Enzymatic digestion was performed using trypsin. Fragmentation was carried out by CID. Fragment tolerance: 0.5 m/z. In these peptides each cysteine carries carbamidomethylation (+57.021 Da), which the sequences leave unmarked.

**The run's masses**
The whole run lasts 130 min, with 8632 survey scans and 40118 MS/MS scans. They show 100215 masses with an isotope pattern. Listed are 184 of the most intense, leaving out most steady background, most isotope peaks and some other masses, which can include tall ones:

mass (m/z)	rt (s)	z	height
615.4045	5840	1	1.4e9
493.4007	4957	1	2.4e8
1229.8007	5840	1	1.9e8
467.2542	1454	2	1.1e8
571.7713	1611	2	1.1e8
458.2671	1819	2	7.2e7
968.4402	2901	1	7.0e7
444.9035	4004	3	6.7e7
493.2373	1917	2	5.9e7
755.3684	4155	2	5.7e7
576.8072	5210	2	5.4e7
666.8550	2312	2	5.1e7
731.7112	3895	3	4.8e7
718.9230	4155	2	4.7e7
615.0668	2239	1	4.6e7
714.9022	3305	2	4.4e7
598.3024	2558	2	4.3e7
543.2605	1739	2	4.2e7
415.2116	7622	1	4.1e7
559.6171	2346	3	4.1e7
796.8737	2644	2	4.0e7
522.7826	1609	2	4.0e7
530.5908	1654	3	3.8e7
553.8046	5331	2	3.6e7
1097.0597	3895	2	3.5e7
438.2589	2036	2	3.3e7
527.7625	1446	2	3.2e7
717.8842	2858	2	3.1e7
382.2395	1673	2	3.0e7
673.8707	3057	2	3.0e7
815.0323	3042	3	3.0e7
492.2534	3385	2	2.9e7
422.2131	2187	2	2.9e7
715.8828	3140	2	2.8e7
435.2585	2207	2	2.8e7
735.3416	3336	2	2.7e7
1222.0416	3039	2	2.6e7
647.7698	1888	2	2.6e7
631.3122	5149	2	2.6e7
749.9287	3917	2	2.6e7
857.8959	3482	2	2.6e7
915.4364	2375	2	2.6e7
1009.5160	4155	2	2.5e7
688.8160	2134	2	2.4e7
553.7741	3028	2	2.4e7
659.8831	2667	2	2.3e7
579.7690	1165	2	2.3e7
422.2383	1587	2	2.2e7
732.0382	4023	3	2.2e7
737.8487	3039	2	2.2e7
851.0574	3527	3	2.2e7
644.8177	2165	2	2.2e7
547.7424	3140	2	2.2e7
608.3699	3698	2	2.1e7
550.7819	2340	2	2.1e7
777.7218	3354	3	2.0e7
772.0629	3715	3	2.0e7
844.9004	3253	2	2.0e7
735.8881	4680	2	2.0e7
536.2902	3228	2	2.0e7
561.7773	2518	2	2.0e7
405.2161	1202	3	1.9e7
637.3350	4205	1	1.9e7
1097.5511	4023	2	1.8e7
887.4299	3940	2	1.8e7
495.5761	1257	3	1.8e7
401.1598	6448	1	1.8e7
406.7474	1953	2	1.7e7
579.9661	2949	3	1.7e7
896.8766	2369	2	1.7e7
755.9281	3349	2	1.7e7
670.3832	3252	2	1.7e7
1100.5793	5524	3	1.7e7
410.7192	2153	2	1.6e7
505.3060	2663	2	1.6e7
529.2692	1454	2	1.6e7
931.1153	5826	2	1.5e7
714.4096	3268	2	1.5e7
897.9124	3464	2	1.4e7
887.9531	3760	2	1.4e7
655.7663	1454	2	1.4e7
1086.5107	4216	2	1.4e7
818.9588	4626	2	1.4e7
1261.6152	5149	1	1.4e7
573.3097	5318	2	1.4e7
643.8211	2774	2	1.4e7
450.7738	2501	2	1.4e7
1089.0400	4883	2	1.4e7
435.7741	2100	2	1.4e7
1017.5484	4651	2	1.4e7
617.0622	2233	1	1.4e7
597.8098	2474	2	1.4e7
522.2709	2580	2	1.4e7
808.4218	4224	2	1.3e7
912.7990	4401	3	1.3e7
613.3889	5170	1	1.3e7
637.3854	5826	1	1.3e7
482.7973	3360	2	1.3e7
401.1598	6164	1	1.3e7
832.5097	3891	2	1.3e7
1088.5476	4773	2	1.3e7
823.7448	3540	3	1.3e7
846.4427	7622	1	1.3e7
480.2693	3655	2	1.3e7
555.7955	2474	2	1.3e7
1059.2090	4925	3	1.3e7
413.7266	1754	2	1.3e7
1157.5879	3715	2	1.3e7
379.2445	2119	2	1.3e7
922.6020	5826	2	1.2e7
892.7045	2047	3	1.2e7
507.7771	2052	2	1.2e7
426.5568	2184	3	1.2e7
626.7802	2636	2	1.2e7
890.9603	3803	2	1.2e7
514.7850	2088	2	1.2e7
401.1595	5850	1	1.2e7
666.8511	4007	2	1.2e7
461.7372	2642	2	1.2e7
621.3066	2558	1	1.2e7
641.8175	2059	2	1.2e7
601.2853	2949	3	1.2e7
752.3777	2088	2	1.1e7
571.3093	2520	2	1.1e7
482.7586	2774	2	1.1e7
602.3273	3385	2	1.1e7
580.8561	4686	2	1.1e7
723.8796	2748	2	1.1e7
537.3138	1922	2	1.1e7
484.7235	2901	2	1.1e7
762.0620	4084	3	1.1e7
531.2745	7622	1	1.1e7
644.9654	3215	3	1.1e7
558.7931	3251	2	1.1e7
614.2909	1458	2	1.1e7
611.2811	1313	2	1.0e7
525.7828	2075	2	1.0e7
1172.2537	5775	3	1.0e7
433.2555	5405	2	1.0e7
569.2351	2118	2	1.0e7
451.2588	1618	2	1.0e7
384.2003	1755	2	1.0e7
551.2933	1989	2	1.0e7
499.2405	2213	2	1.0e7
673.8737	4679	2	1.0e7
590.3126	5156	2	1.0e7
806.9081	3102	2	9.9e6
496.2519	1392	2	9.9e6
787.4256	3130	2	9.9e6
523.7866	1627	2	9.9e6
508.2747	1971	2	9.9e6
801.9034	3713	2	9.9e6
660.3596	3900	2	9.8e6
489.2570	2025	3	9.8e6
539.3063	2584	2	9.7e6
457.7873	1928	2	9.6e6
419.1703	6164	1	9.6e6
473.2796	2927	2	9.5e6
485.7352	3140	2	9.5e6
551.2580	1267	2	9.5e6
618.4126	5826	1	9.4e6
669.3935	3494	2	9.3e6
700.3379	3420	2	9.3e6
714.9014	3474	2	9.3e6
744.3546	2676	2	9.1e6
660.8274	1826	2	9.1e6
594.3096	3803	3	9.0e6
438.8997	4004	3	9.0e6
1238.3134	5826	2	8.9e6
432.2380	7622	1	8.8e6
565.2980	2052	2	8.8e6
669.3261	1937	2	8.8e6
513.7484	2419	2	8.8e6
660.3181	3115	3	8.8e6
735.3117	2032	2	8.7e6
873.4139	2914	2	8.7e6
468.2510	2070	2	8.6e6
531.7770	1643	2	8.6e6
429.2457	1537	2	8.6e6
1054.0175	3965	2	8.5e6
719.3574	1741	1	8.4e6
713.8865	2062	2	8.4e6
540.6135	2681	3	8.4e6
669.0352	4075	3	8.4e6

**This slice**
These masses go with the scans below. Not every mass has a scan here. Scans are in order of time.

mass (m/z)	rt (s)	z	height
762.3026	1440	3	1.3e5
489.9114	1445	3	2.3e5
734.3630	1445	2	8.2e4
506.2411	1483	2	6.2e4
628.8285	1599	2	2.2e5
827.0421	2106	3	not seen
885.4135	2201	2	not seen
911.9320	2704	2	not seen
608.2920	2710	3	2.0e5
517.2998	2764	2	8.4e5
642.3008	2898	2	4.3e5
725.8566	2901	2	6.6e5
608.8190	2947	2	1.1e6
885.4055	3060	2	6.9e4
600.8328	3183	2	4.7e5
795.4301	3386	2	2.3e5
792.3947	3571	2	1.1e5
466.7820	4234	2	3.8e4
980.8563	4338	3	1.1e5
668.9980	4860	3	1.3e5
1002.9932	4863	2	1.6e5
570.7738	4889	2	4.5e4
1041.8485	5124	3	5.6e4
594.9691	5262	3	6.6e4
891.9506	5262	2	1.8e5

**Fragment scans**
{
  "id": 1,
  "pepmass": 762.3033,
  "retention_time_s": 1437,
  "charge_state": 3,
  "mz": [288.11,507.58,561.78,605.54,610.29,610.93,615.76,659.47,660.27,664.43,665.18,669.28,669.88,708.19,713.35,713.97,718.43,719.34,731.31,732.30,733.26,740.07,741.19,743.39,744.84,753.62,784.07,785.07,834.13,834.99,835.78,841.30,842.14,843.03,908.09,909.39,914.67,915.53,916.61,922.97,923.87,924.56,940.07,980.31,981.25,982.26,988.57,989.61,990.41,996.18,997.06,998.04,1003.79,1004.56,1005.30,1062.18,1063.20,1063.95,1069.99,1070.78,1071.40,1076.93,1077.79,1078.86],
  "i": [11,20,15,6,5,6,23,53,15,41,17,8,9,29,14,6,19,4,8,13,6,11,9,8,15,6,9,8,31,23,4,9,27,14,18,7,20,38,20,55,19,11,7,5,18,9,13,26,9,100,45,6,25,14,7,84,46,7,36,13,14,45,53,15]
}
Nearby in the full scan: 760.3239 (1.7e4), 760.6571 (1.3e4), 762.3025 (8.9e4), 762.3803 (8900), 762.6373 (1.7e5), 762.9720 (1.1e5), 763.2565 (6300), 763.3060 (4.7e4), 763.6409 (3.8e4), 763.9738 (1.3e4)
Annotation: none made
Proposed peptides: unknown

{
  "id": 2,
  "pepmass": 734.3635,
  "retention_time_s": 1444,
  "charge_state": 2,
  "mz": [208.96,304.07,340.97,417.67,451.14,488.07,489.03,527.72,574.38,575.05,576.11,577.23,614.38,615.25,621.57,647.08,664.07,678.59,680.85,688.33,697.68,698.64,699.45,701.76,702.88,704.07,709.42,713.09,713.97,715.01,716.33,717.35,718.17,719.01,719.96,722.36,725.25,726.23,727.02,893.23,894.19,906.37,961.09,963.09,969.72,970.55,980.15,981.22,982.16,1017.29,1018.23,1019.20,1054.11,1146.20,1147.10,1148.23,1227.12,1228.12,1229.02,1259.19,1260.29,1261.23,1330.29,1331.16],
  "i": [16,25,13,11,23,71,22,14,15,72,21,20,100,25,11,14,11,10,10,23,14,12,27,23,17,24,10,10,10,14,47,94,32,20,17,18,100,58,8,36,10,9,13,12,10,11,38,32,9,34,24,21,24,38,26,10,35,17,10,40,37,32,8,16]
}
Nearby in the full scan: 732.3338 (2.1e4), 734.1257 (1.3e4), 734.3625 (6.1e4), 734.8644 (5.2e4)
Annotation: 488.07 = y4 | 575.05 = y5 | 688.33 = y6 | 1017.29 = y9 | 1146.20 = y10 | 1259.19 = y11 | 1330.29 = y12 | 208.96 = b2 | 451.14 = b4 | 893.23 = b8 | 980.15 = b9 | 304.07 = b3-H2O | 725.25 = p-H2O^2 | 489.03 = y4 M+1 | 576.11 = y5 M+1 | 894.19 = b8 M+1 | 1018.23 = y9 M+1 | 1147.10 = y10 M+1 | 1260.29 = y11 M+1
Proposed peptides:
- HAIESNQLSPTDR - 0.99

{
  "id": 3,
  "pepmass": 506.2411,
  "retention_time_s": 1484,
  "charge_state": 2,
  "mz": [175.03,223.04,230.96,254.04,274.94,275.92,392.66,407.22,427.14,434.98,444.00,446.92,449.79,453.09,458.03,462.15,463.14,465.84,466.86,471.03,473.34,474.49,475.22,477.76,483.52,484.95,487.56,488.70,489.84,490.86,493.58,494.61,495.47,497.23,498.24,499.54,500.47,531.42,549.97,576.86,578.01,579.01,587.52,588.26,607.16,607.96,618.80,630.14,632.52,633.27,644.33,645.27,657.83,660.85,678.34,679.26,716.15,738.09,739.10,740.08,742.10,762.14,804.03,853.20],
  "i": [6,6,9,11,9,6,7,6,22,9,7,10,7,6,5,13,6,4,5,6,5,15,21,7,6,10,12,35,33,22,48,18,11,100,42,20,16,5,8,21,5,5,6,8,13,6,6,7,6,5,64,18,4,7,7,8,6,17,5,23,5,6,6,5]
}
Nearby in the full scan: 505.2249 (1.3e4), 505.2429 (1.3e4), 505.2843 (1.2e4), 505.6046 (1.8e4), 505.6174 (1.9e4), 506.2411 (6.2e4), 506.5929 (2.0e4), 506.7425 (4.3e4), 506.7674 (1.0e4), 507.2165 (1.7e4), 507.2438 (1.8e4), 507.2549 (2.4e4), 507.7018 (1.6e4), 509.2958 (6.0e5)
Annotation: 175.03 = y1 | 462.15 = y4 | 740.08 = y6 | 853.20 = y7 | 427.14 = y7^2 | 434.98 = b4 | 549.97 = b5 | 607.16 = b6 | 444.00 = y4-H2O | 254.04 = b3-H2O | 497.23 = p-H2O^2
Proposed peptides:
- GTLYDGETR - 0.95

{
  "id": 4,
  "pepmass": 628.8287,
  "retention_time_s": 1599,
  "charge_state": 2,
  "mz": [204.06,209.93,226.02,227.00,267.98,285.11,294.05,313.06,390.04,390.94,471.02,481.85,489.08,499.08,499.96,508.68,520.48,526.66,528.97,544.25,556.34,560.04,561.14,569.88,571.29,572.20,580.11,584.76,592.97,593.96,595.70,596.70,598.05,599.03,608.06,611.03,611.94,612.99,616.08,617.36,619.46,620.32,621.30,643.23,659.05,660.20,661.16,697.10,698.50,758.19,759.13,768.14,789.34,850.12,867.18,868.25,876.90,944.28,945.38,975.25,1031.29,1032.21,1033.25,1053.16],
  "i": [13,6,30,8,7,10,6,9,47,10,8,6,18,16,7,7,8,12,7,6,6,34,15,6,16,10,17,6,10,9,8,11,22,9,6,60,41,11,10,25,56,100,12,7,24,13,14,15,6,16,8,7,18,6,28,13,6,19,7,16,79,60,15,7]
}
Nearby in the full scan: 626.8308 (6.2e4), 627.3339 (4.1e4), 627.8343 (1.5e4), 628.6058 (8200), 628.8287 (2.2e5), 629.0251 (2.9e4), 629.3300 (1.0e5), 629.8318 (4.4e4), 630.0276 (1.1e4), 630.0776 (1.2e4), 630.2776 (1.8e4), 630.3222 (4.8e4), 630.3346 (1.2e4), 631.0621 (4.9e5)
Annotation: 390.04 = y4 | 489.08 = y5 | 560.04 = y6 | 659.05 = y7 | 758.19 = y8 | 944.28 = y10 | 1031.29 = y11 | 226.02 = b2 | 313.06 = b3 | 499.08 = b5 | 598.05 = b6 | 697.10 = b7 | 768.14 = b8 | 867.18 = b9 | 1053.16 = b11 | 481.85 = b5-NH3 | 850.12 = b9-NH3 | 471.02 = a5 or y5-H2O | 580.11 = y12^2 or b6-H2O | 619.46 = p-H2O^2 | 390.94 = y4 M+1 | 499.96 = b5 M+1 | 561.14 = y6 M+1 | 599.03 = b6 M+1 | 660.20 = y7 M+1 | 759.13 = y8 M+1 | 868.25 = b9 M+1 | 945.38 = y10 M+1 | 1032.21 = y11 M+1
Proposed peptides:
- PQSGEVVAVGEGK - 0.99

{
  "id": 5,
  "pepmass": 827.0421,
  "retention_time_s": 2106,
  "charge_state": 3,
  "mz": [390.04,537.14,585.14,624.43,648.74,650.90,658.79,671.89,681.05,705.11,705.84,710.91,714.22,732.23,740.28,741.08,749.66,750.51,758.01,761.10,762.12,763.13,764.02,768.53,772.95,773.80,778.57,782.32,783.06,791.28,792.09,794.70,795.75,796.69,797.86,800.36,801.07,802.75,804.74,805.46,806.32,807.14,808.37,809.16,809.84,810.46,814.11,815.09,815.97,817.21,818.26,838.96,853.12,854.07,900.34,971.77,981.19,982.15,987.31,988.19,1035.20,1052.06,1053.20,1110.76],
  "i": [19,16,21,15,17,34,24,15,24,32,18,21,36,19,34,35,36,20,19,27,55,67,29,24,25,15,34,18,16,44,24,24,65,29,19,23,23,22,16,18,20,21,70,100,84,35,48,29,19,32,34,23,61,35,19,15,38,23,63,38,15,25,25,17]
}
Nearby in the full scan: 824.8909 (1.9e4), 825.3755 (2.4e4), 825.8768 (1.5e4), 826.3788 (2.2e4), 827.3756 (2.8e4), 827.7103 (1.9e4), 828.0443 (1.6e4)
Annotation: 390.04 = y4 | 537.14 = y5 | 624.43 = y6 | 838.96 = y17^2 | 900.34 = b8 | 714.22 = b13^2 | 749.66 = b14^2 | 814.11 = b15^2 | 741.08 = y22^3 or b14-H2O^2
Proposed peptides:
- EEDGESRPQASQLAQGDGSFGASR - 0.99

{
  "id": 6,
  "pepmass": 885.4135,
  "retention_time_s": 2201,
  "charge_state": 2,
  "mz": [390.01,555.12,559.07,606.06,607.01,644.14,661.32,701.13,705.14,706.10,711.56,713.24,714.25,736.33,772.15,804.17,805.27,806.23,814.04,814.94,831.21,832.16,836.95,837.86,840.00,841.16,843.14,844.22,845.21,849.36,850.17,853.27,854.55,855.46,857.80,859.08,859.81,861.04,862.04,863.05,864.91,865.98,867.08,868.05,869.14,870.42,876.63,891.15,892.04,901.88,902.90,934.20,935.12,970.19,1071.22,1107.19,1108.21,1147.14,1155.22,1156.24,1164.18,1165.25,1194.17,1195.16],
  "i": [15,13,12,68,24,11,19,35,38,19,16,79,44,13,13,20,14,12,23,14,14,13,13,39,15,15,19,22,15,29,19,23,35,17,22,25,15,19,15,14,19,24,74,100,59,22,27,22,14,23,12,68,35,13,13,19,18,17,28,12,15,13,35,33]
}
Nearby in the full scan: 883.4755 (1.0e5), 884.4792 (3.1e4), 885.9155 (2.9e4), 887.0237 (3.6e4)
Annotation: 390.01 = y4 | 606.06 = y6 | 705.14 = y7 | 804.17 = y8 | 891.15 = y9 | 1107.19 = y11 | 1194.17 = y12 | 1164.18 = b12 | 559.07 = b6-NH3 | 607.01 = y6 M+1 | 706.10 = y7 M+1 | 892.04 = y9 M+1 | 1165.25 = b12 M+1 | 1195.16 = y12 M+1
Proposed peptides:
- AATANFSSESVVSEGGEK - 0.99

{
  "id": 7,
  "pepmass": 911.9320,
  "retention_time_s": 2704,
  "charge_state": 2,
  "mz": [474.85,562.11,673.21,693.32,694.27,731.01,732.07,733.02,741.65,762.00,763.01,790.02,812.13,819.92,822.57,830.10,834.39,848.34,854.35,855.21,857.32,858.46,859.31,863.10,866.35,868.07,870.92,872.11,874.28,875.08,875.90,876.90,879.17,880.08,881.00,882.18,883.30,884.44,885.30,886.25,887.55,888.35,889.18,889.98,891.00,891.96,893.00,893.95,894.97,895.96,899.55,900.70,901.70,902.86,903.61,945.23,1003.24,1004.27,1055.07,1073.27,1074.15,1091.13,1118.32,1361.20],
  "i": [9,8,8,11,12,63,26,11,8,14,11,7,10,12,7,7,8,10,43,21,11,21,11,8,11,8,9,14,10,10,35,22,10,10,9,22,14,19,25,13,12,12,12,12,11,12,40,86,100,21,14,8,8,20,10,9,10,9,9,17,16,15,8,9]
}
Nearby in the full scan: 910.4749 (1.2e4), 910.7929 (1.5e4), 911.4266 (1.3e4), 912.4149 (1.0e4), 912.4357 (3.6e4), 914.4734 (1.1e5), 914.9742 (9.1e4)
Annotation: 562.11 = y5 | 1118.32 = y10 | 673.21 = y6-H2O | 830.10 = b15-H2O^2 | 902.86 = p-H2O^2
Proposed peptides:
- KFADNEDLQAEWASAK - 0.90

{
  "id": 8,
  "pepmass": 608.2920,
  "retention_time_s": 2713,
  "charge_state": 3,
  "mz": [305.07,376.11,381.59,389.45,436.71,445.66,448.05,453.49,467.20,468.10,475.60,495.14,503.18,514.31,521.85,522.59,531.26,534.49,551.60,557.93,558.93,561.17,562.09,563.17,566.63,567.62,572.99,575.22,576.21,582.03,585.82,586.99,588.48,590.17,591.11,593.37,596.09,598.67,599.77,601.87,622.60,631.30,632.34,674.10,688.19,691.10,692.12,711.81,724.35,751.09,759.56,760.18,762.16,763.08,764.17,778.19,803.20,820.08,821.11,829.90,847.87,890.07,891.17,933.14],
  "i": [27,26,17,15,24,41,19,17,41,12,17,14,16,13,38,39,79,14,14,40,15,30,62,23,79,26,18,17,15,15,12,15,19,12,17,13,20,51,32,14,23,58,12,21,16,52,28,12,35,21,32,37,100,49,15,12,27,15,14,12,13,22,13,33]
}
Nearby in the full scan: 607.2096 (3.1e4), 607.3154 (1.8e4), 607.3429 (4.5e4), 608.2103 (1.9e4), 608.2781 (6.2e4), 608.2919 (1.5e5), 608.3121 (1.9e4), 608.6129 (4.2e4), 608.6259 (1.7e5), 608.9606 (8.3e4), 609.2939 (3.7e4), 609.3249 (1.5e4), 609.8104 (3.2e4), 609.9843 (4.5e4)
Annotation: 305.07 = y3 | 376.11 = y4 | 562.09 = y5 | 691.10 = y6 | 762.16 = y7 | 445.66 = y8^2 | 847.87 = y15^2 | 820.08 = b7 | 933.14 = b8 | 467.20 = b8^2 | 531.26 = b9^2 | 566.63 = b10^2 | 631.30 = b11^2 | 724.35 = b12^2 | 760.18 = b13^2 | 674.10 = y6-NH3 | 803.20 = b14^2 or b7-NH3 | 563.17 = y5 M+1 | 692.12 = y6 M+1 | 763.08 = y7 M+1
Proposed peptides:
- KFADNEDLQAEWASAK - 0.99

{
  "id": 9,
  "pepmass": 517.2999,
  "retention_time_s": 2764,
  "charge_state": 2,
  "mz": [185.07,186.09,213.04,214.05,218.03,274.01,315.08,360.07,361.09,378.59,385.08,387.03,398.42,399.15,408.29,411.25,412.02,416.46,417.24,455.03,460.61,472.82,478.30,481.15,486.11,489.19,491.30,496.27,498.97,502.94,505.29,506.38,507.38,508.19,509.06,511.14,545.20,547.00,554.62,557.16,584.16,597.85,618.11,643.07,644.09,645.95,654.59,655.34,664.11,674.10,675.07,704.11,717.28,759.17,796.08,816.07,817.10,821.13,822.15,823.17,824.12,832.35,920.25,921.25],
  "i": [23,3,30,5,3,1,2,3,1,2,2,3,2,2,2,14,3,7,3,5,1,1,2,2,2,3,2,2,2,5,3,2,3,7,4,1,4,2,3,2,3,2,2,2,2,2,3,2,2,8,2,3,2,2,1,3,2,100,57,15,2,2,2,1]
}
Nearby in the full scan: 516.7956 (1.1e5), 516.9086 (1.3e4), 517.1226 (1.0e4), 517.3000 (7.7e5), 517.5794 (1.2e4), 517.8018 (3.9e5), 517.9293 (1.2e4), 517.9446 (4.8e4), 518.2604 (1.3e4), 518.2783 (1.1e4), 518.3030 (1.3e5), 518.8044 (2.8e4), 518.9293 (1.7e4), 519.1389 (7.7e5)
Annotation: 218.03 = y2 | 545.20 = y5 | 674.10 = y6 | 821.13 = y7 | 411.25 = y7^2 | 213.04 = b2 | 360.07 = b3 | 489.19 = b4 | 618.11 = b5 | 185.07 = a2 | 508.19 = p-H2O^2 | 675.07 = y6 M+1 | 822.15 = y7 M+1
Proposed peptides:
- IVFEEVVAK - 0.99

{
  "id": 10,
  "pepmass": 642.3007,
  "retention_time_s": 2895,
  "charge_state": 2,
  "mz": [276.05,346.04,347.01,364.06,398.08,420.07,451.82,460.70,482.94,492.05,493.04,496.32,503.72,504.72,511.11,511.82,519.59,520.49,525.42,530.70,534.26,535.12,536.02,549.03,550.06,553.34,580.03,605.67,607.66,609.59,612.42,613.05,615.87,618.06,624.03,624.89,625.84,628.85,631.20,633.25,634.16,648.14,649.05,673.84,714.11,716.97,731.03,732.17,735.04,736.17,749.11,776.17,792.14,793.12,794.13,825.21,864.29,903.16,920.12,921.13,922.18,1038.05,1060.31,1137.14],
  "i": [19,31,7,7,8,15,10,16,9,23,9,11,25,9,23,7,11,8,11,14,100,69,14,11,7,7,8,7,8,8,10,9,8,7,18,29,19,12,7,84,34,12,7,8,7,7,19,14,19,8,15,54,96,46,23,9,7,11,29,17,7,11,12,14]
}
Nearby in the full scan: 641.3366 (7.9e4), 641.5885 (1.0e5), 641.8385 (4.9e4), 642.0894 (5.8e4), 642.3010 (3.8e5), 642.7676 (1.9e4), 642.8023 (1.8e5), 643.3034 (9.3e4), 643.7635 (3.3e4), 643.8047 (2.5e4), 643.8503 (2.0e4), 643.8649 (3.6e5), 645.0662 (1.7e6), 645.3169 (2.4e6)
Annotation: 420.07 = y3 | 648.14 = y5 | 735.04 = y6 | 792.14 = y7 | 920.12 = y8 | 460.70 = y8^2 | 534.26 = y9^2 | 364.06 = b3 | 492.05 = b4 | 549.03 = b5 | 749.11 = b7 | 864.29 = b8 | 1137.14 = b10 | 631.20 = y5-NH3 | 716.97 = y6-H2O | 903.16 = y8-NH3 | 346.04 = b3-H2O | 618.06 = b6-H2O | 731.03 = b7-H2O | 633.25 = p-H2O^2 | 493.04 = b4 M+1 | 736.17 = y6 M+1 | 793.12 = y7 M+1 | 921.13 = y8 M+1
Proposed peptides:
- DTFQGSLDCLK - 0.99

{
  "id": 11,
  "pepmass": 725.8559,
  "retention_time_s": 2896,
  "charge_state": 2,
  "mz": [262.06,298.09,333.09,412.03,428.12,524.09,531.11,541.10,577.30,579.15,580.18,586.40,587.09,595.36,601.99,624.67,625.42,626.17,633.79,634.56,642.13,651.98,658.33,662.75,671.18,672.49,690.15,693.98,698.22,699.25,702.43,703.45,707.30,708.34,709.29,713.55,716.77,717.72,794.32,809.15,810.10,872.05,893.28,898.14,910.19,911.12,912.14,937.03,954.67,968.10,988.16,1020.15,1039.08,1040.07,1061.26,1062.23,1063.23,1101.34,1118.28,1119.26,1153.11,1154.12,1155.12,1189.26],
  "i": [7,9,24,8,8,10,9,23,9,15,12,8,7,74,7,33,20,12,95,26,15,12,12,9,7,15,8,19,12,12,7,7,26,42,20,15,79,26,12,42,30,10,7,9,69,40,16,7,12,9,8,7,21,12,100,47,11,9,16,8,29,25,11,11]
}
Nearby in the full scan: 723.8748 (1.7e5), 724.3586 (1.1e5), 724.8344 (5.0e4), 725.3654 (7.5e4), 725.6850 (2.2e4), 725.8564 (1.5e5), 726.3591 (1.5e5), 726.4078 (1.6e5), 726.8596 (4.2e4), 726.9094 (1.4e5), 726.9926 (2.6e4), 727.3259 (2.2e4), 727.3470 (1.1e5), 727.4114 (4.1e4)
Annotation: 262.06 = y2 | 333.09 = y3 | 579.15 = y5 | 693.98 = y6 | 809.15 = y7 | 910.19 = y8 | 1039.08 = y9 | 1153.11 = y10 | 577.30 = y10^2 | 633.79 = y11^2 | 690.15 = y12^2 | 298.09 = b3 | 412.03 = b4 | 541.10 = b5 | 642.13 = b6 | 872.05 = b8 | 1118.28 = b10 | 1189.26 = b11 | 893.28 = y8-NH3 | 524.09 = b5-NH3 | 1101.34 = b10-NH3 | 716.77 = p-H2O^2 | 911.12 = y8 M+1 | 1040.07 = y9 M+1 | 1119.26 = b10 M+1 | 1154.12 = y10 M+1
Proposed peptides:
- ALLNETN(+0.98)DFVADK - 0.98

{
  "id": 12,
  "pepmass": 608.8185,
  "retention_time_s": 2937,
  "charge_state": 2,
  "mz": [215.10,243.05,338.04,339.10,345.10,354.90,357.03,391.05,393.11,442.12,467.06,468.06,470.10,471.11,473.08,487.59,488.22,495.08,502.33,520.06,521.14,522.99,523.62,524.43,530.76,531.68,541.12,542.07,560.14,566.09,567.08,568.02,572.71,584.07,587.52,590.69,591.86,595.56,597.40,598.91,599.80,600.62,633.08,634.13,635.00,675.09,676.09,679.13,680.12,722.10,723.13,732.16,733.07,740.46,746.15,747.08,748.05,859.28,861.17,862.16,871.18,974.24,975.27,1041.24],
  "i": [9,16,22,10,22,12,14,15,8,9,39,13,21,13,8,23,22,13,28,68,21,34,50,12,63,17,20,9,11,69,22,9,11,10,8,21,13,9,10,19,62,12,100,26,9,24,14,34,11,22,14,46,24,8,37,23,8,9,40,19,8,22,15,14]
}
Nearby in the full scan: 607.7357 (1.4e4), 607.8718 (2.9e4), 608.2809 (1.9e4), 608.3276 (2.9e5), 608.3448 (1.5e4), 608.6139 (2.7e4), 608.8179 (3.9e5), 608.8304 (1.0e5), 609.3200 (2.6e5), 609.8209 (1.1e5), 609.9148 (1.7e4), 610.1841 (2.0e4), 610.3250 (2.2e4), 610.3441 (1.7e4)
Annotation: 391.05 = y3 | 520.06 = y4 | 633.08 = y5 | 732.16 = y6 | 861.17 = y7 | 974.24 = y8 | 487.59 = y8^2 | 243.05 = b2 | 584.07 = b5 | 338.04 = b3-H2O | 467.06 = b4-H2O | 566.09 = b5-H2O | 679.13 = b6-H2O | 599.80 = p-H2O^2 | 468.06 = b4-H2O M+1 | 521.14 = y4 M+1 | 567.08 = b5-H2O M+1 | 634.13 = y5 M+1 | 680.12 = b6-H2O M+1 | 733.07 = y6 M+1 | 862.16 = y7 M+1 | 975.27 = y8 M+1
Proposed peptides:
- EIIEVIEEDK - 0.90

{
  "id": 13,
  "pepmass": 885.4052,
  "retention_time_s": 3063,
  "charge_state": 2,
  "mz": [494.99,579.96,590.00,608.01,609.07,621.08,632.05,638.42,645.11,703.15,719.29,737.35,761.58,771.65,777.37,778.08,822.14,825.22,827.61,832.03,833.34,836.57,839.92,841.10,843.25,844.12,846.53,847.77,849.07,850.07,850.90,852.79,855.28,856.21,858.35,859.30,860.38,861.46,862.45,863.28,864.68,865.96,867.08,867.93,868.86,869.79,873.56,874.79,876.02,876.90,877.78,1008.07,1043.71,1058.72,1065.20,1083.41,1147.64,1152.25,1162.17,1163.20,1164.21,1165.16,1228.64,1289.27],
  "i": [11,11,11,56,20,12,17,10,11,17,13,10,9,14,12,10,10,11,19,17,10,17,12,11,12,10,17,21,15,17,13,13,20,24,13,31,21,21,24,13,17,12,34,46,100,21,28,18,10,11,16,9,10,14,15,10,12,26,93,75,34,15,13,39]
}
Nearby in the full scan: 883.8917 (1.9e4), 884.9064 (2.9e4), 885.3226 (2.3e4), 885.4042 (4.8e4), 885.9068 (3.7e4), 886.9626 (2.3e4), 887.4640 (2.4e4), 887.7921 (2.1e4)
Annotation: 761.58 = y6 | 862.45 = b6 | 863.28 = b6 M+1
Proposed peptides:
- RWECTEFESRDVR - 0.70
- something unlisted - 0.30

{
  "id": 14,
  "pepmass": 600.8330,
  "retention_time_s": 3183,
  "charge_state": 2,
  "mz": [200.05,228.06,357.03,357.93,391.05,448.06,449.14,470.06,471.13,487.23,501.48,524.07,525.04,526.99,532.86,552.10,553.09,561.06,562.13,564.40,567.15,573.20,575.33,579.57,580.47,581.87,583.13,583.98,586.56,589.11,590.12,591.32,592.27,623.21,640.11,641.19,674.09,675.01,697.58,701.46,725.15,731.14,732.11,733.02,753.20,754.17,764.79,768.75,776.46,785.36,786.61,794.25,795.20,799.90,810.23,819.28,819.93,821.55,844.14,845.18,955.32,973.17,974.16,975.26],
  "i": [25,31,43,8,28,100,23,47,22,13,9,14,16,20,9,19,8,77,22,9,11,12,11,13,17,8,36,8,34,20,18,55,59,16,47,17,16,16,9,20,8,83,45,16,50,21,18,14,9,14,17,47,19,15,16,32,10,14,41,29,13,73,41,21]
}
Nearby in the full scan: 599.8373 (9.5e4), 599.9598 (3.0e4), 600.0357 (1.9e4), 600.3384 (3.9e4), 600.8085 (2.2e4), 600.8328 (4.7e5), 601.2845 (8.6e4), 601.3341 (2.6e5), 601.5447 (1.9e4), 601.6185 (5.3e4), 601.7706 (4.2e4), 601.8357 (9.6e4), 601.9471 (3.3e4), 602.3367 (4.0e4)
Annotation: 391.05 = y3 | 448.06 = y4 | 561.06 = y5 | 674.09 = y6 | 731.14 = y7 | 844.14 = y8 | 973.17 = y9 | 487.23 = y9^2 | 228.06 = b2 | 357.03 = b3 | 470.06 = b4 | 526.99 = b5 | 640.11 = b6 | 753.20 = b7 | 810.23 = b8 | 955.32 = y9-H2O | 623.21 = b6-NH3 | 200.05 = a2 | 357.93 = b3 M+1 | 449.14 = y4 M+1 | 562.13 = y5 M+1 | 641.19 = b6 M+1 | 732.11 = y7 M+1 | 754.17 = b7 M+1 | 974.16 = y9 M+1
Proposed peptides:
- NIEIGIIGTDR - 0.99

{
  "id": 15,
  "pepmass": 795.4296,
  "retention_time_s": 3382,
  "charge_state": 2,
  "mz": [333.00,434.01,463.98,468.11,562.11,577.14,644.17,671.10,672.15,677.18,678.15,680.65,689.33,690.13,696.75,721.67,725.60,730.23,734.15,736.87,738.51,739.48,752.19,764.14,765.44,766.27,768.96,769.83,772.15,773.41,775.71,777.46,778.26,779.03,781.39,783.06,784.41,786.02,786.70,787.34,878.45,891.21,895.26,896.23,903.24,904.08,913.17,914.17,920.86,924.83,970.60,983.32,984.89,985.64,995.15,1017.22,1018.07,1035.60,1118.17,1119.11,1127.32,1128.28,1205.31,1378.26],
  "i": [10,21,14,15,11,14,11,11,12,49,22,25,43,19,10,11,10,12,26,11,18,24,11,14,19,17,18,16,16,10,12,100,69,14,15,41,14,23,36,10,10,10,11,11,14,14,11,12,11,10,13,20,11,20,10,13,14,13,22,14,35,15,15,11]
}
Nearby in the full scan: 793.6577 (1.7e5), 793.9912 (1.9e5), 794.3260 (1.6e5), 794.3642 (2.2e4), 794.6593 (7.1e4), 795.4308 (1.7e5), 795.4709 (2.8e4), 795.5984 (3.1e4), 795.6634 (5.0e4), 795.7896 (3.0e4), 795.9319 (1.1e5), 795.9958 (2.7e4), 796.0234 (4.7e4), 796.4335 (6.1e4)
Annotation: 333.00 = y2 | 434.01 = y3 | 562.11 = y4 | 677.18 = y5 | 903.24 = y7 | 1017.22 = y8 | 1205.31 = y10 | 689.33 = y12^2 | 913.17 = b9 | 895.26 = b9-H2O | 772.15 = y6-H2O or a8 | 786.70 = p-H2O^2 | 678.15 = y5 M+1
Proposed peptides:
- LVATSTNLIDQTWK - 0.99

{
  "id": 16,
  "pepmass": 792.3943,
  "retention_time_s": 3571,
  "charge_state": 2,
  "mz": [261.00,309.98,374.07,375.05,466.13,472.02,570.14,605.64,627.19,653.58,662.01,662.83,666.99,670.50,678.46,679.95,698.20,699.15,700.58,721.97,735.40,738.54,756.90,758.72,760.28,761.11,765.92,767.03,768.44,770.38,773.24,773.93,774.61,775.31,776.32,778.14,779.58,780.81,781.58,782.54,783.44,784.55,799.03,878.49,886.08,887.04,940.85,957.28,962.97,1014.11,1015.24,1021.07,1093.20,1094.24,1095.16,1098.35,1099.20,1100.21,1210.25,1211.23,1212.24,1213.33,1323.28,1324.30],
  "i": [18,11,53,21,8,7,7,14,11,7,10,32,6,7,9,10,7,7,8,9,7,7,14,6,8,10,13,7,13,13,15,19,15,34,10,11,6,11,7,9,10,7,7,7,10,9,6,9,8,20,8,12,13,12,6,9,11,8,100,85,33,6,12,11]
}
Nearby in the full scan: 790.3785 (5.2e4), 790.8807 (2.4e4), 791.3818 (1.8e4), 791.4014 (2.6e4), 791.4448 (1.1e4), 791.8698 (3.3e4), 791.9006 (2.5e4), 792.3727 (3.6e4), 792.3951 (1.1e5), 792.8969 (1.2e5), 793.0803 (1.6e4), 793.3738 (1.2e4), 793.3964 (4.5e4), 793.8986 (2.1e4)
Annotation: 799.03 = y7 | 886.08 = y8 | 957.28 = y9 | 1014.11 = y10 | 1210.25 = y12 | 605.64 = y12^2 | 1323.28 = y13 | 662.83 = y13^2 | 261.00 = b2 | 374.07 = b3 | 570.14 = b5 | 627.19 = b6 | 698.20 = b7 | 783.44 = p-H2O^2 | 1015.24 = y10 M+1 | 1211.23 = y12 M+1 | 1324.30 = y13 M+1
Proposed peptides:
- M(+15.99)ILPVGASSFSEAMK - 0.70
- something unlisted - 0.30

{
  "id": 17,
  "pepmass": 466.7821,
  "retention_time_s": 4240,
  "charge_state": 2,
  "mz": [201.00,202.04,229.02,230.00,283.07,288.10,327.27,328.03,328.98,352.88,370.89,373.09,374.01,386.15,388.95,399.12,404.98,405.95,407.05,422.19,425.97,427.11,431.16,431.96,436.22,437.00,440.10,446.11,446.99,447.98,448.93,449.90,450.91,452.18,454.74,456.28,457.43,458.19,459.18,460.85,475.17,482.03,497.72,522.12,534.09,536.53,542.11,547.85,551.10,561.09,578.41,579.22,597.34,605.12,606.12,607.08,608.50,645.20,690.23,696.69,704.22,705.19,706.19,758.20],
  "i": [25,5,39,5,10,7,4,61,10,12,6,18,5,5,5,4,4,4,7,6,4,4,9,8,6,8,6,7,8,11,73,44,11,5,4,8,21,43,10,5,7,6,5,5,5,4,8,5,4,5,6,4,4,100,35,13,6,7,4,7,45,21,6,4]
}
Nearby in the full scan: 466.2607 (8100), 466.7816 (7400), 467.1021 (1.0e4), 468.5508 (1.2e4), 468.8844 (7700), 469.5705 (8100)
Annotation: 288.10 = y2 | 458.19 = y4 | 605.12 = y5 | 704.22 = y6 | 352.88 = y6^2 | 229.02 = b2 | 328.03 = b3 | 475.17 = b4 | 645.20 = b6 | 201.00 = a2 | 459.18 = y4 M+1 | 606.12 = y5 M+1 | 705.19 = y6 M+1
Proposed peptides:
- DLVFGLIR - 0.90

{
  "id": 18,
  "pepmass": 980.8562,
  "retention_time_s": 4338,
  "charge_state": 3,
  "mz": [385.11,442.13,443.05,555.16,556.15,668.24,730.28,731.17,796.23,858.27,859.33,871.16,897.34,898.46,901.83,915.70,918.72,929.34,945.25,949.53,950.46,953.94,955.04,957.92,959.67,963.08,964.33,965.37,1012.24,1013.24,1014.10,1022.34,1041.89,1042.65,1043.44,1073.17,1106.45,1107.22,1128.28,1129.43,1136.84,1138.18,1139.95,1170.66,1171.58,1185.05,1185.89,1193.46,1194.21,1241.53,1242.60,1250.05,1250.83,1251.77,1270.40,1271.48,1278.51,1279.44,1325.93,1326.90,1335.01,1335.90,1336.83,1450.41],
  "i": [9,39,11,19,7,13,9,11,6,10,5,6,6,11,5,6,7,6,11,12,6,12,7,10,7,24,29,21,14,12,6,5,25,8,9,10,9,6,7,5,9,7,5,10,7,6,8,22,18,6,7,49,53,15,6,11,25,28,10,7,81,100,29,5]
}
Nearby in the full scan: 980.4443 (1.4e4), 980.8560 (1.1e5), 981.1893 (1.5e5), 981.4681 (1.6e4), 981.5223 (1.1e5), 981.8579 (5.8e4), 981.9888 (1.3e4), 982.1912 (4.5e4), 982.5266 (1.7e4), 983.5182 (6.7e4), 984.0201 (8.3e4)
Annotation: 385.11 = y3 | 442.13 = y4 | 555.16 = y5 | 668.24 = y6 | 796.23 = y7 | 897.34 = y8 | 1041.89 = y20^2 | 1106.45 = y21^2 | 1170.66 = y22^2 | 730.28 = b6 | 858.27 = b7 | 1022.34 = b19^2 | 1073.17 = b20^2 | 1136.84 = b21^2 | 1193.46 = b22^2 | 1250.05 = b23^2 | 1278.51 = b24^2 | 1335.01 = b25^2 | 1325.93 = b25-H2O^2 | 443.05 = y4 M+1 | 859.33 = b7 M+1
Proposed peptides:
- VIQFLEKPGGADLEGM(+15.99)QVDTQILGLPR - 0.95

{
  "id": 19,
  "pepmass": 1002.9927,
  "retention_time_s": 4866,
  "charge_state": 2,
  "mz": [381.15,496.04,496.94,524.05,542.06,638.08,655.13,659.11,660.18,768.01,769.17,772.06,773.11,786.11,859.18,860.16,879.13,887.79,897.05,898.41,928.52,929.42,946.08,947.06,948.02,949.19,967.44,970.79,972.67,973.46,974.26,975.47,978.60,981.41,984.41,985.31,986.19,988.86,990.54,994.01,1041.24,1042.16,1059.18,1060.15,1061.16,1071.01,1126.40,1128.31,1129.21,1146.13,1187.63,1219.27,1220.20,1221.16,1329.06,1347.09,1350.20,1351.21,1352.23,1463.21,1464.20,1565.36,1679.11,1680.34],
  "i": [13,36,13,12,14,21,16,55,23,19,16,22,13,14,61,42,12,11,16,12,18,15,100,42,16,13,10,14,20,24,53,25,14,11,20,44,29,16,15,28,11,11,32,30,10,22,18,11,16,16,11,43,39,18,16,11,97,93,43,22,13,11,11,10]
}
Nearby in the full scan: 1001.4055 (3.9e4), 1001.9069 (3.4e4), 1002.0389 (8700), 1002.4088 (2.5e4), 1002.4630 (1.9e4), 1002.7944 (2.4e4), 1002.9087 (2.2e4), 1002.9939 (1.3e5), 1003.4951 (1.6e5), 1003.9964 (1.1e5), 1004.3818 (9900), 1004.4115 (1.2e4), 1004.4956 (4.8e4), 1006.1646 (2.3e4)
Annotation: 496.04 = y4 | 659.11 = y5 | 772.06 = y6 | 859.18 = y7 | 1059.18 = y9 | 1219.27 = y10 | 1350.20 = y11 | 967.44 = y17^2 | 542.06 = b6 | 655.13 = b7 | 786.11 = b8 | 1146.13 = b11 | 524.05 = b6-H2O | 638.08 = b7-NH3 | 768.01 = b8-H2O | 1128.31 = b11-H2O | 1129.21 = b11-NH3 | 946.08 = y8 or b9 | 1041.24 = b10-H2O or y9-H2O | 1042.16 = b10-NH3 or y9-NH3 | 496.94 = y4 M+1 | 660.18 = y5 M+1 | 773.11 = y6 M+1 | 860.16 = y7 M+1 | 1220.20 = y10 M+1 | 1351.21 = y11 M+1
Proposed peptides:
- AAAINTIMCLSSLYDYAK - 0.99

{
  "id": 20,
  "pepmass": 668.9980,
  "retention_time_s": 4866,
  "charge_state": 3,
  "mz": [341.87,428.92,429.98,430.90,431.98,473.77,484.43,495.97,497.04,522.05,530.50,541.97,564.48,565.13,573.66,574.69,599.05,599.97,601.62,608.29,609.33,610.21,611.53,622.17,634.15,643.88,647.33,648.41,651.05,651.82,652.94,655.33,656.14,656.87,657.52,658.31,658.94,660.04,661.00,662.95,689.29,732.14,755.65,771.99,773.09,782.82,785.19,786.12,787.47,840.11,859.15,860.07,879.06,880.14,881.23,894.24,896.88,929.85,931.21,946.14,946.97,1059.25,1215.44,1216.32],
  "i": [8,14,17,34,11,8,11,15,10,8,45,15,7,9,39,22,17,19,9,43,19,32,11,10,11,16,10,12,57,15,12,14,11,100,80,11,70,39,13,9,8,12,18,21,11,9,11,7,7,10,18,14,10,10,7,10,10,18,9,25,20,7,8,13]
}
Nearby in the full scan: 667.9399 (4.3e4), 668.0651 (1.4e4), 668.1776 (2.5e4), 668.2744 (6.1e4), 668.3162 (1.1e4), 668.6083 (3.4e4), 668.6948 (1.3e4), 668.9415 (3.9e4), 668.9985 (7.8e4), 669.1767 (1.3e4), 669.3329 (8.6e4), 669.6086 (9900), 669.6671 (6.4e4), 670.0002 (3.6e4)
The same neutral mass as scan 19, in a different charge state and at about the same time. Shared peaks include that scan's b6, y4, y5, y6 and y7.
Annotation: 495.97 = y4 | 658.94 = y5 | 771.99 = y6 | 859.15 = y7 | 429.98 = y7^2 | 610.21 = y10^2 | 732.14 = y12^2 | 782.82 = y13^2 | 840.11 = y14^2 | 541.97 = b6 | 573.66 = b11^2 | 894.24 = b16^2 | 929.85 = b17^2 | 564.48 = b11-H2O^2 | 608.29 = b12-H2O^2 | 530.50 = y9^2 or b10^2 | 946.14 = y8 or b9 | 662.95 = p-H2O^3 | 660.04 = y5 M+1 | 773.09 = y6 M+1
Proposed peptides:
- AAAINTIMCLSSLYDYAK - 0.99

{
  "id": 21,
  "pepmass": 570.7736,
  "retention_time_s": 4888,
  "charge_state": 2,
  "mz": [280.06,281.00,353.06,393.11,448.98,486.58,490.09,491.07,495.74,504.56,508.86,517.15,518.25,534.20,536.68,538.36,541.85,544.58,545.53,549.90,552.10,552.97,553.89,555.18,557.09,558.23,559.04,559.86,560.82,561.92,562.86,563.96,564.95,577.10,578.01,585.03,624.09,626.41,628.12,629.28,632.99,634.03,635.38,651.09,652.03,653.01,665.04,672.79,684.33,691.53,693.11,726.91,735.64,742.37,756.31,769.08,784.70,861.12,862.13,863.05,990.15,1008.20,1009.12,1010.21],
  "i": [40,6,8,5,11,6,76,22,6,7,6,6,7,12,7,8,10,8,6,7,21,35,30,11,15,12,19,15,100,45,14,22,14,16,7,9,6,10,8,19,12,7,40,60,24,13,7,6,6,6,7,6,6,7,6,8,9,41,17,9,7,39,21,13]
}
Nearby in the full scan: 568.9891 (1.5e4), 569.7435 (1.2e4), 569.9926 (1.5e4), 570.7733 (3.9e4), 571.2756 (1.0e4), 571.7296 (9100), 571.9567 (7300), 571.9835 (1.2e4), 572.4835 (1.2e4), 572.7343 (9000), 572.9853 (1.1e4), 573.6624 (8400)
Annotation: 280.06 = y2 | 393.11 = y3 | 490.09 = y4 | 577.10 = y5 | 448.98 = b4 | 563.96 = b5 | 651.09 = b6 | 861.12 = b8 | 1008.20 = b9 | 559.04 = y5-H2O | 632.99 = b6-H2O | 491.07 = y4 M+1 | 578.01 = y5 M+1 | 652.03 = b6 M+1 | 862.13 = b8 M+1 | 1009.12 = b9 M+1
Proposed peptides:
- LMGFDSPIFN - 0.99

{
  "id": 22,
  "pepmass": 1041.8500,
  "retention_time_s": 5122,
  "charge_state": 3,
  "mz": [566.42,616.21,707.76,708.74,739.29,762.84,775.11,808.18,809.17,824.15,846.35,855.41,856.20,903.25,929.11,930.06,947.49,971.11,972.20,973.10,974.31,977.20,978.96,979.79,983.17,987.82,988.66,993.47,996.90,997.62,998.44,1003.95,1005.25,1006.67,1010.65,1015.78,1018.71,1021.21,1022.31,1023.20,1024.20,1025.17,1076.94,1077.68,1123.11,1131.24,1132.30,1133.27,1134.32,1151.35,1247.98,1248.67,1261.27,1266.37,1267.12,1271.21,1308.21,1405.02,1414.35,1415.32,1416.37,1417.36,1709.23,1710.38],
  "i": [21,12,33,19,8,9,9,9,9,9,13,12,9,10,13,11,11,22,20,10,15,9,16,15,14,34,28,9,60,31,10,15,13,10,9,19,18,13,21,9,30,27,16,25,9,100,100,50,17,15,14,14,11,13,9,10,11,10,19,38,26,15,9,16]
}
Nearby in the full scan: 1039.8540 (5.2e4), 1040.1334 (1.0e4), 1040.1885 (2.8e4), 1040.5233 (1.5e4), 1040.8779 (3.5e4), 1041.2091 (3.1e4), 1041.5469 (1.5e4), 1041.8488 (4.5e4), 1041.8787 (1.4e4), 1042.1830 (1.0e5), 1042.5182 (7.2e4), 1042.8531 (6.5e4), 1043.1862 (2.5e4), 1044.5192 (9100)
Annotation: 903.25 = y7 | 1131.24 = y9 | 1414.35 = y12 | 707.76 = y12^2 | 929.11 = y16^2 | 978.96 = y17^2 | 1076.94 = y19^2 | 824.15 = b7 | 971.11 = b8 | 1266.37 = b11 | 855.41 = b15^2 | 947.49 = b17^2 | 996.90 = b18^2 | 1261.27 = b22^2 | 1415.32 = b25^2 | 846.35 = b15-H2O^2 | 987.82 = b18-H2O^2 or y26^3
Proposed peptides:
- YKDGSWSFPVVADEQPSVPMWNPVLFK - 0.90

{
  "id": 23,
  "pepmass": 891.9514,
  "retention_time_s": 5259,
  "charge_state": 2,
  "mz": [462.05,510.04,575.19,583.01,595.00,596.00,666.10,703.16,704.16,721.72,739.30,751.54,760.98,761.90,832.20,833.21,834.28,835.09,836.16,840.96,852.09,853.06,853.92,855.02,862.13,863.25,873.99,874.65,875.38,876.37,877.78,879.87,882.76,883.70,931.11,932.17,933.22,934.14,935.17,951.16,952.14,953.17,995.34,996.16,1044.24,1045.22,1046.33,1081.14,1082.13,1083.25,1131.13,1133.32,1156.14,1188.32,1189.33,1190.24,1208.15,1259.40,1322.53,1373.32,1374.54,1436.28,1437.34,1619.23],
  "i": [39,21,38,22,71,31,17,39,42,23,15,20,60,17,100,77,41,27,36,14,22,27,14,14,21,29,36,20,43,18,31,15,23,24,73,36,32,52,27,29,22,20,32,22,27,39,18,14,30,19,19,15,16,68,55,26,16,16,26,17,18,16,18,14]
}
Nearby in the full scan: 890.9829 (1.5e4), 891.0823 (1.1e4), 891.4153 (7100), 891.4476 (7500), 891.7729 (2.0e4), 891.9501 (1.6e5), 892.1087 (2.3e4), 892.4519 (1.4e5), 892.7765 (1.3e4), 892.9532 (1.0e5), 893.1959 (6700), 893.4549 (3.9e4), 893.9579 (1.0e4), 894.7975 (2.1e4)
Annotation: 462.05 = y4 | 575.19 = y5 | 703.16 = y6 | 832.20 = y7 | 931.11 = y8 | 1044.24 = y9 | 1188.32 = y11 | 1259.40 = y12 | 1373.32 = y13 | 760.98 = y14^2 | 595.00 = b5 | 739.30 = b7 | 852.09 = b8 | 951.16 = b9 | 1208.15 = b11 | 1436.28 = b13 | 882.76 = p-H2O^2 | 596.00 = b5 M+1 | 932.17 = y8 M+1 | 952.14 = b9 M+1 | 1189.33 = y11 M+1 | 1437.34 = b13 M+1
Proposed peptides:
- DFFNAGSLVEQLDSIK - 0.99

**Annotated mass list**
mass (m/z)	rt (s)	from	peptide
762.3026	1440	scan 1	unknown
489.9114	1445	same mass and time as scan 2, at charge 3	HAIESNQLSPTDR
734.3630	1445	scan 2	HAIESNQLSPTDR
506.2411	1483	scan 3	GTLYDGETR
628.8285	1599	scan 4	PQSGEVVAVGEGK
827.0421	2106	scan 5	EEDGESRPQASQLAQGDGSFGASR
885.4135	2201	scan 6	AATANFSSESVVSEGGEK
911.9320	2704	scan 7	KFADNEDLQAEWASAK
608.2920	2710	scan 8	KFADNEDLQAEWASAK
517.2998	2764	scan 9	IVFEEVVAK
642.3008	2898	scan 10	DTFQGSLDCLK
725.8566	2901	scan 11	ALLNETN(+0.98)DFVADK
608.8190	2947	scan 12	EIIEVIEEDK
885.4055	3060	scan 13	RWECTEFESRDVR (uncertain)
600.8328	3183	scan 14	NIEIGIIGTDR
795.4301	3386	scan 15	LVATSTNLIDQTWK
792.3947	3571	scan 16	M(+15.99)ILPVGASSFSEAMK (uncertain)
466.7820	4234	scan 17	DLVFGLIR
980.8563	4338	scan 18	VIQFLEKPGGADLEGM(+15.99)QVDTQILGLPR
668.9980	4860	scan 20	AAAINTIMCLSSLYDYAK
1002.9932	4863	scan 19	AAAINTIMCLSSLYDYAK
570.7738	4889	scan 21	LMGFDSPIFN
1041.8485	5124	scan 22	YKDGSWSFPVVADEQPSVPMWNPVLFK
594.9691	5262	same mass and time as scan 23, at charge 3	DFFNAGSLVEQLDSIK
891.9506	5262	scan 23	DFFNAGSLVEQLDSIK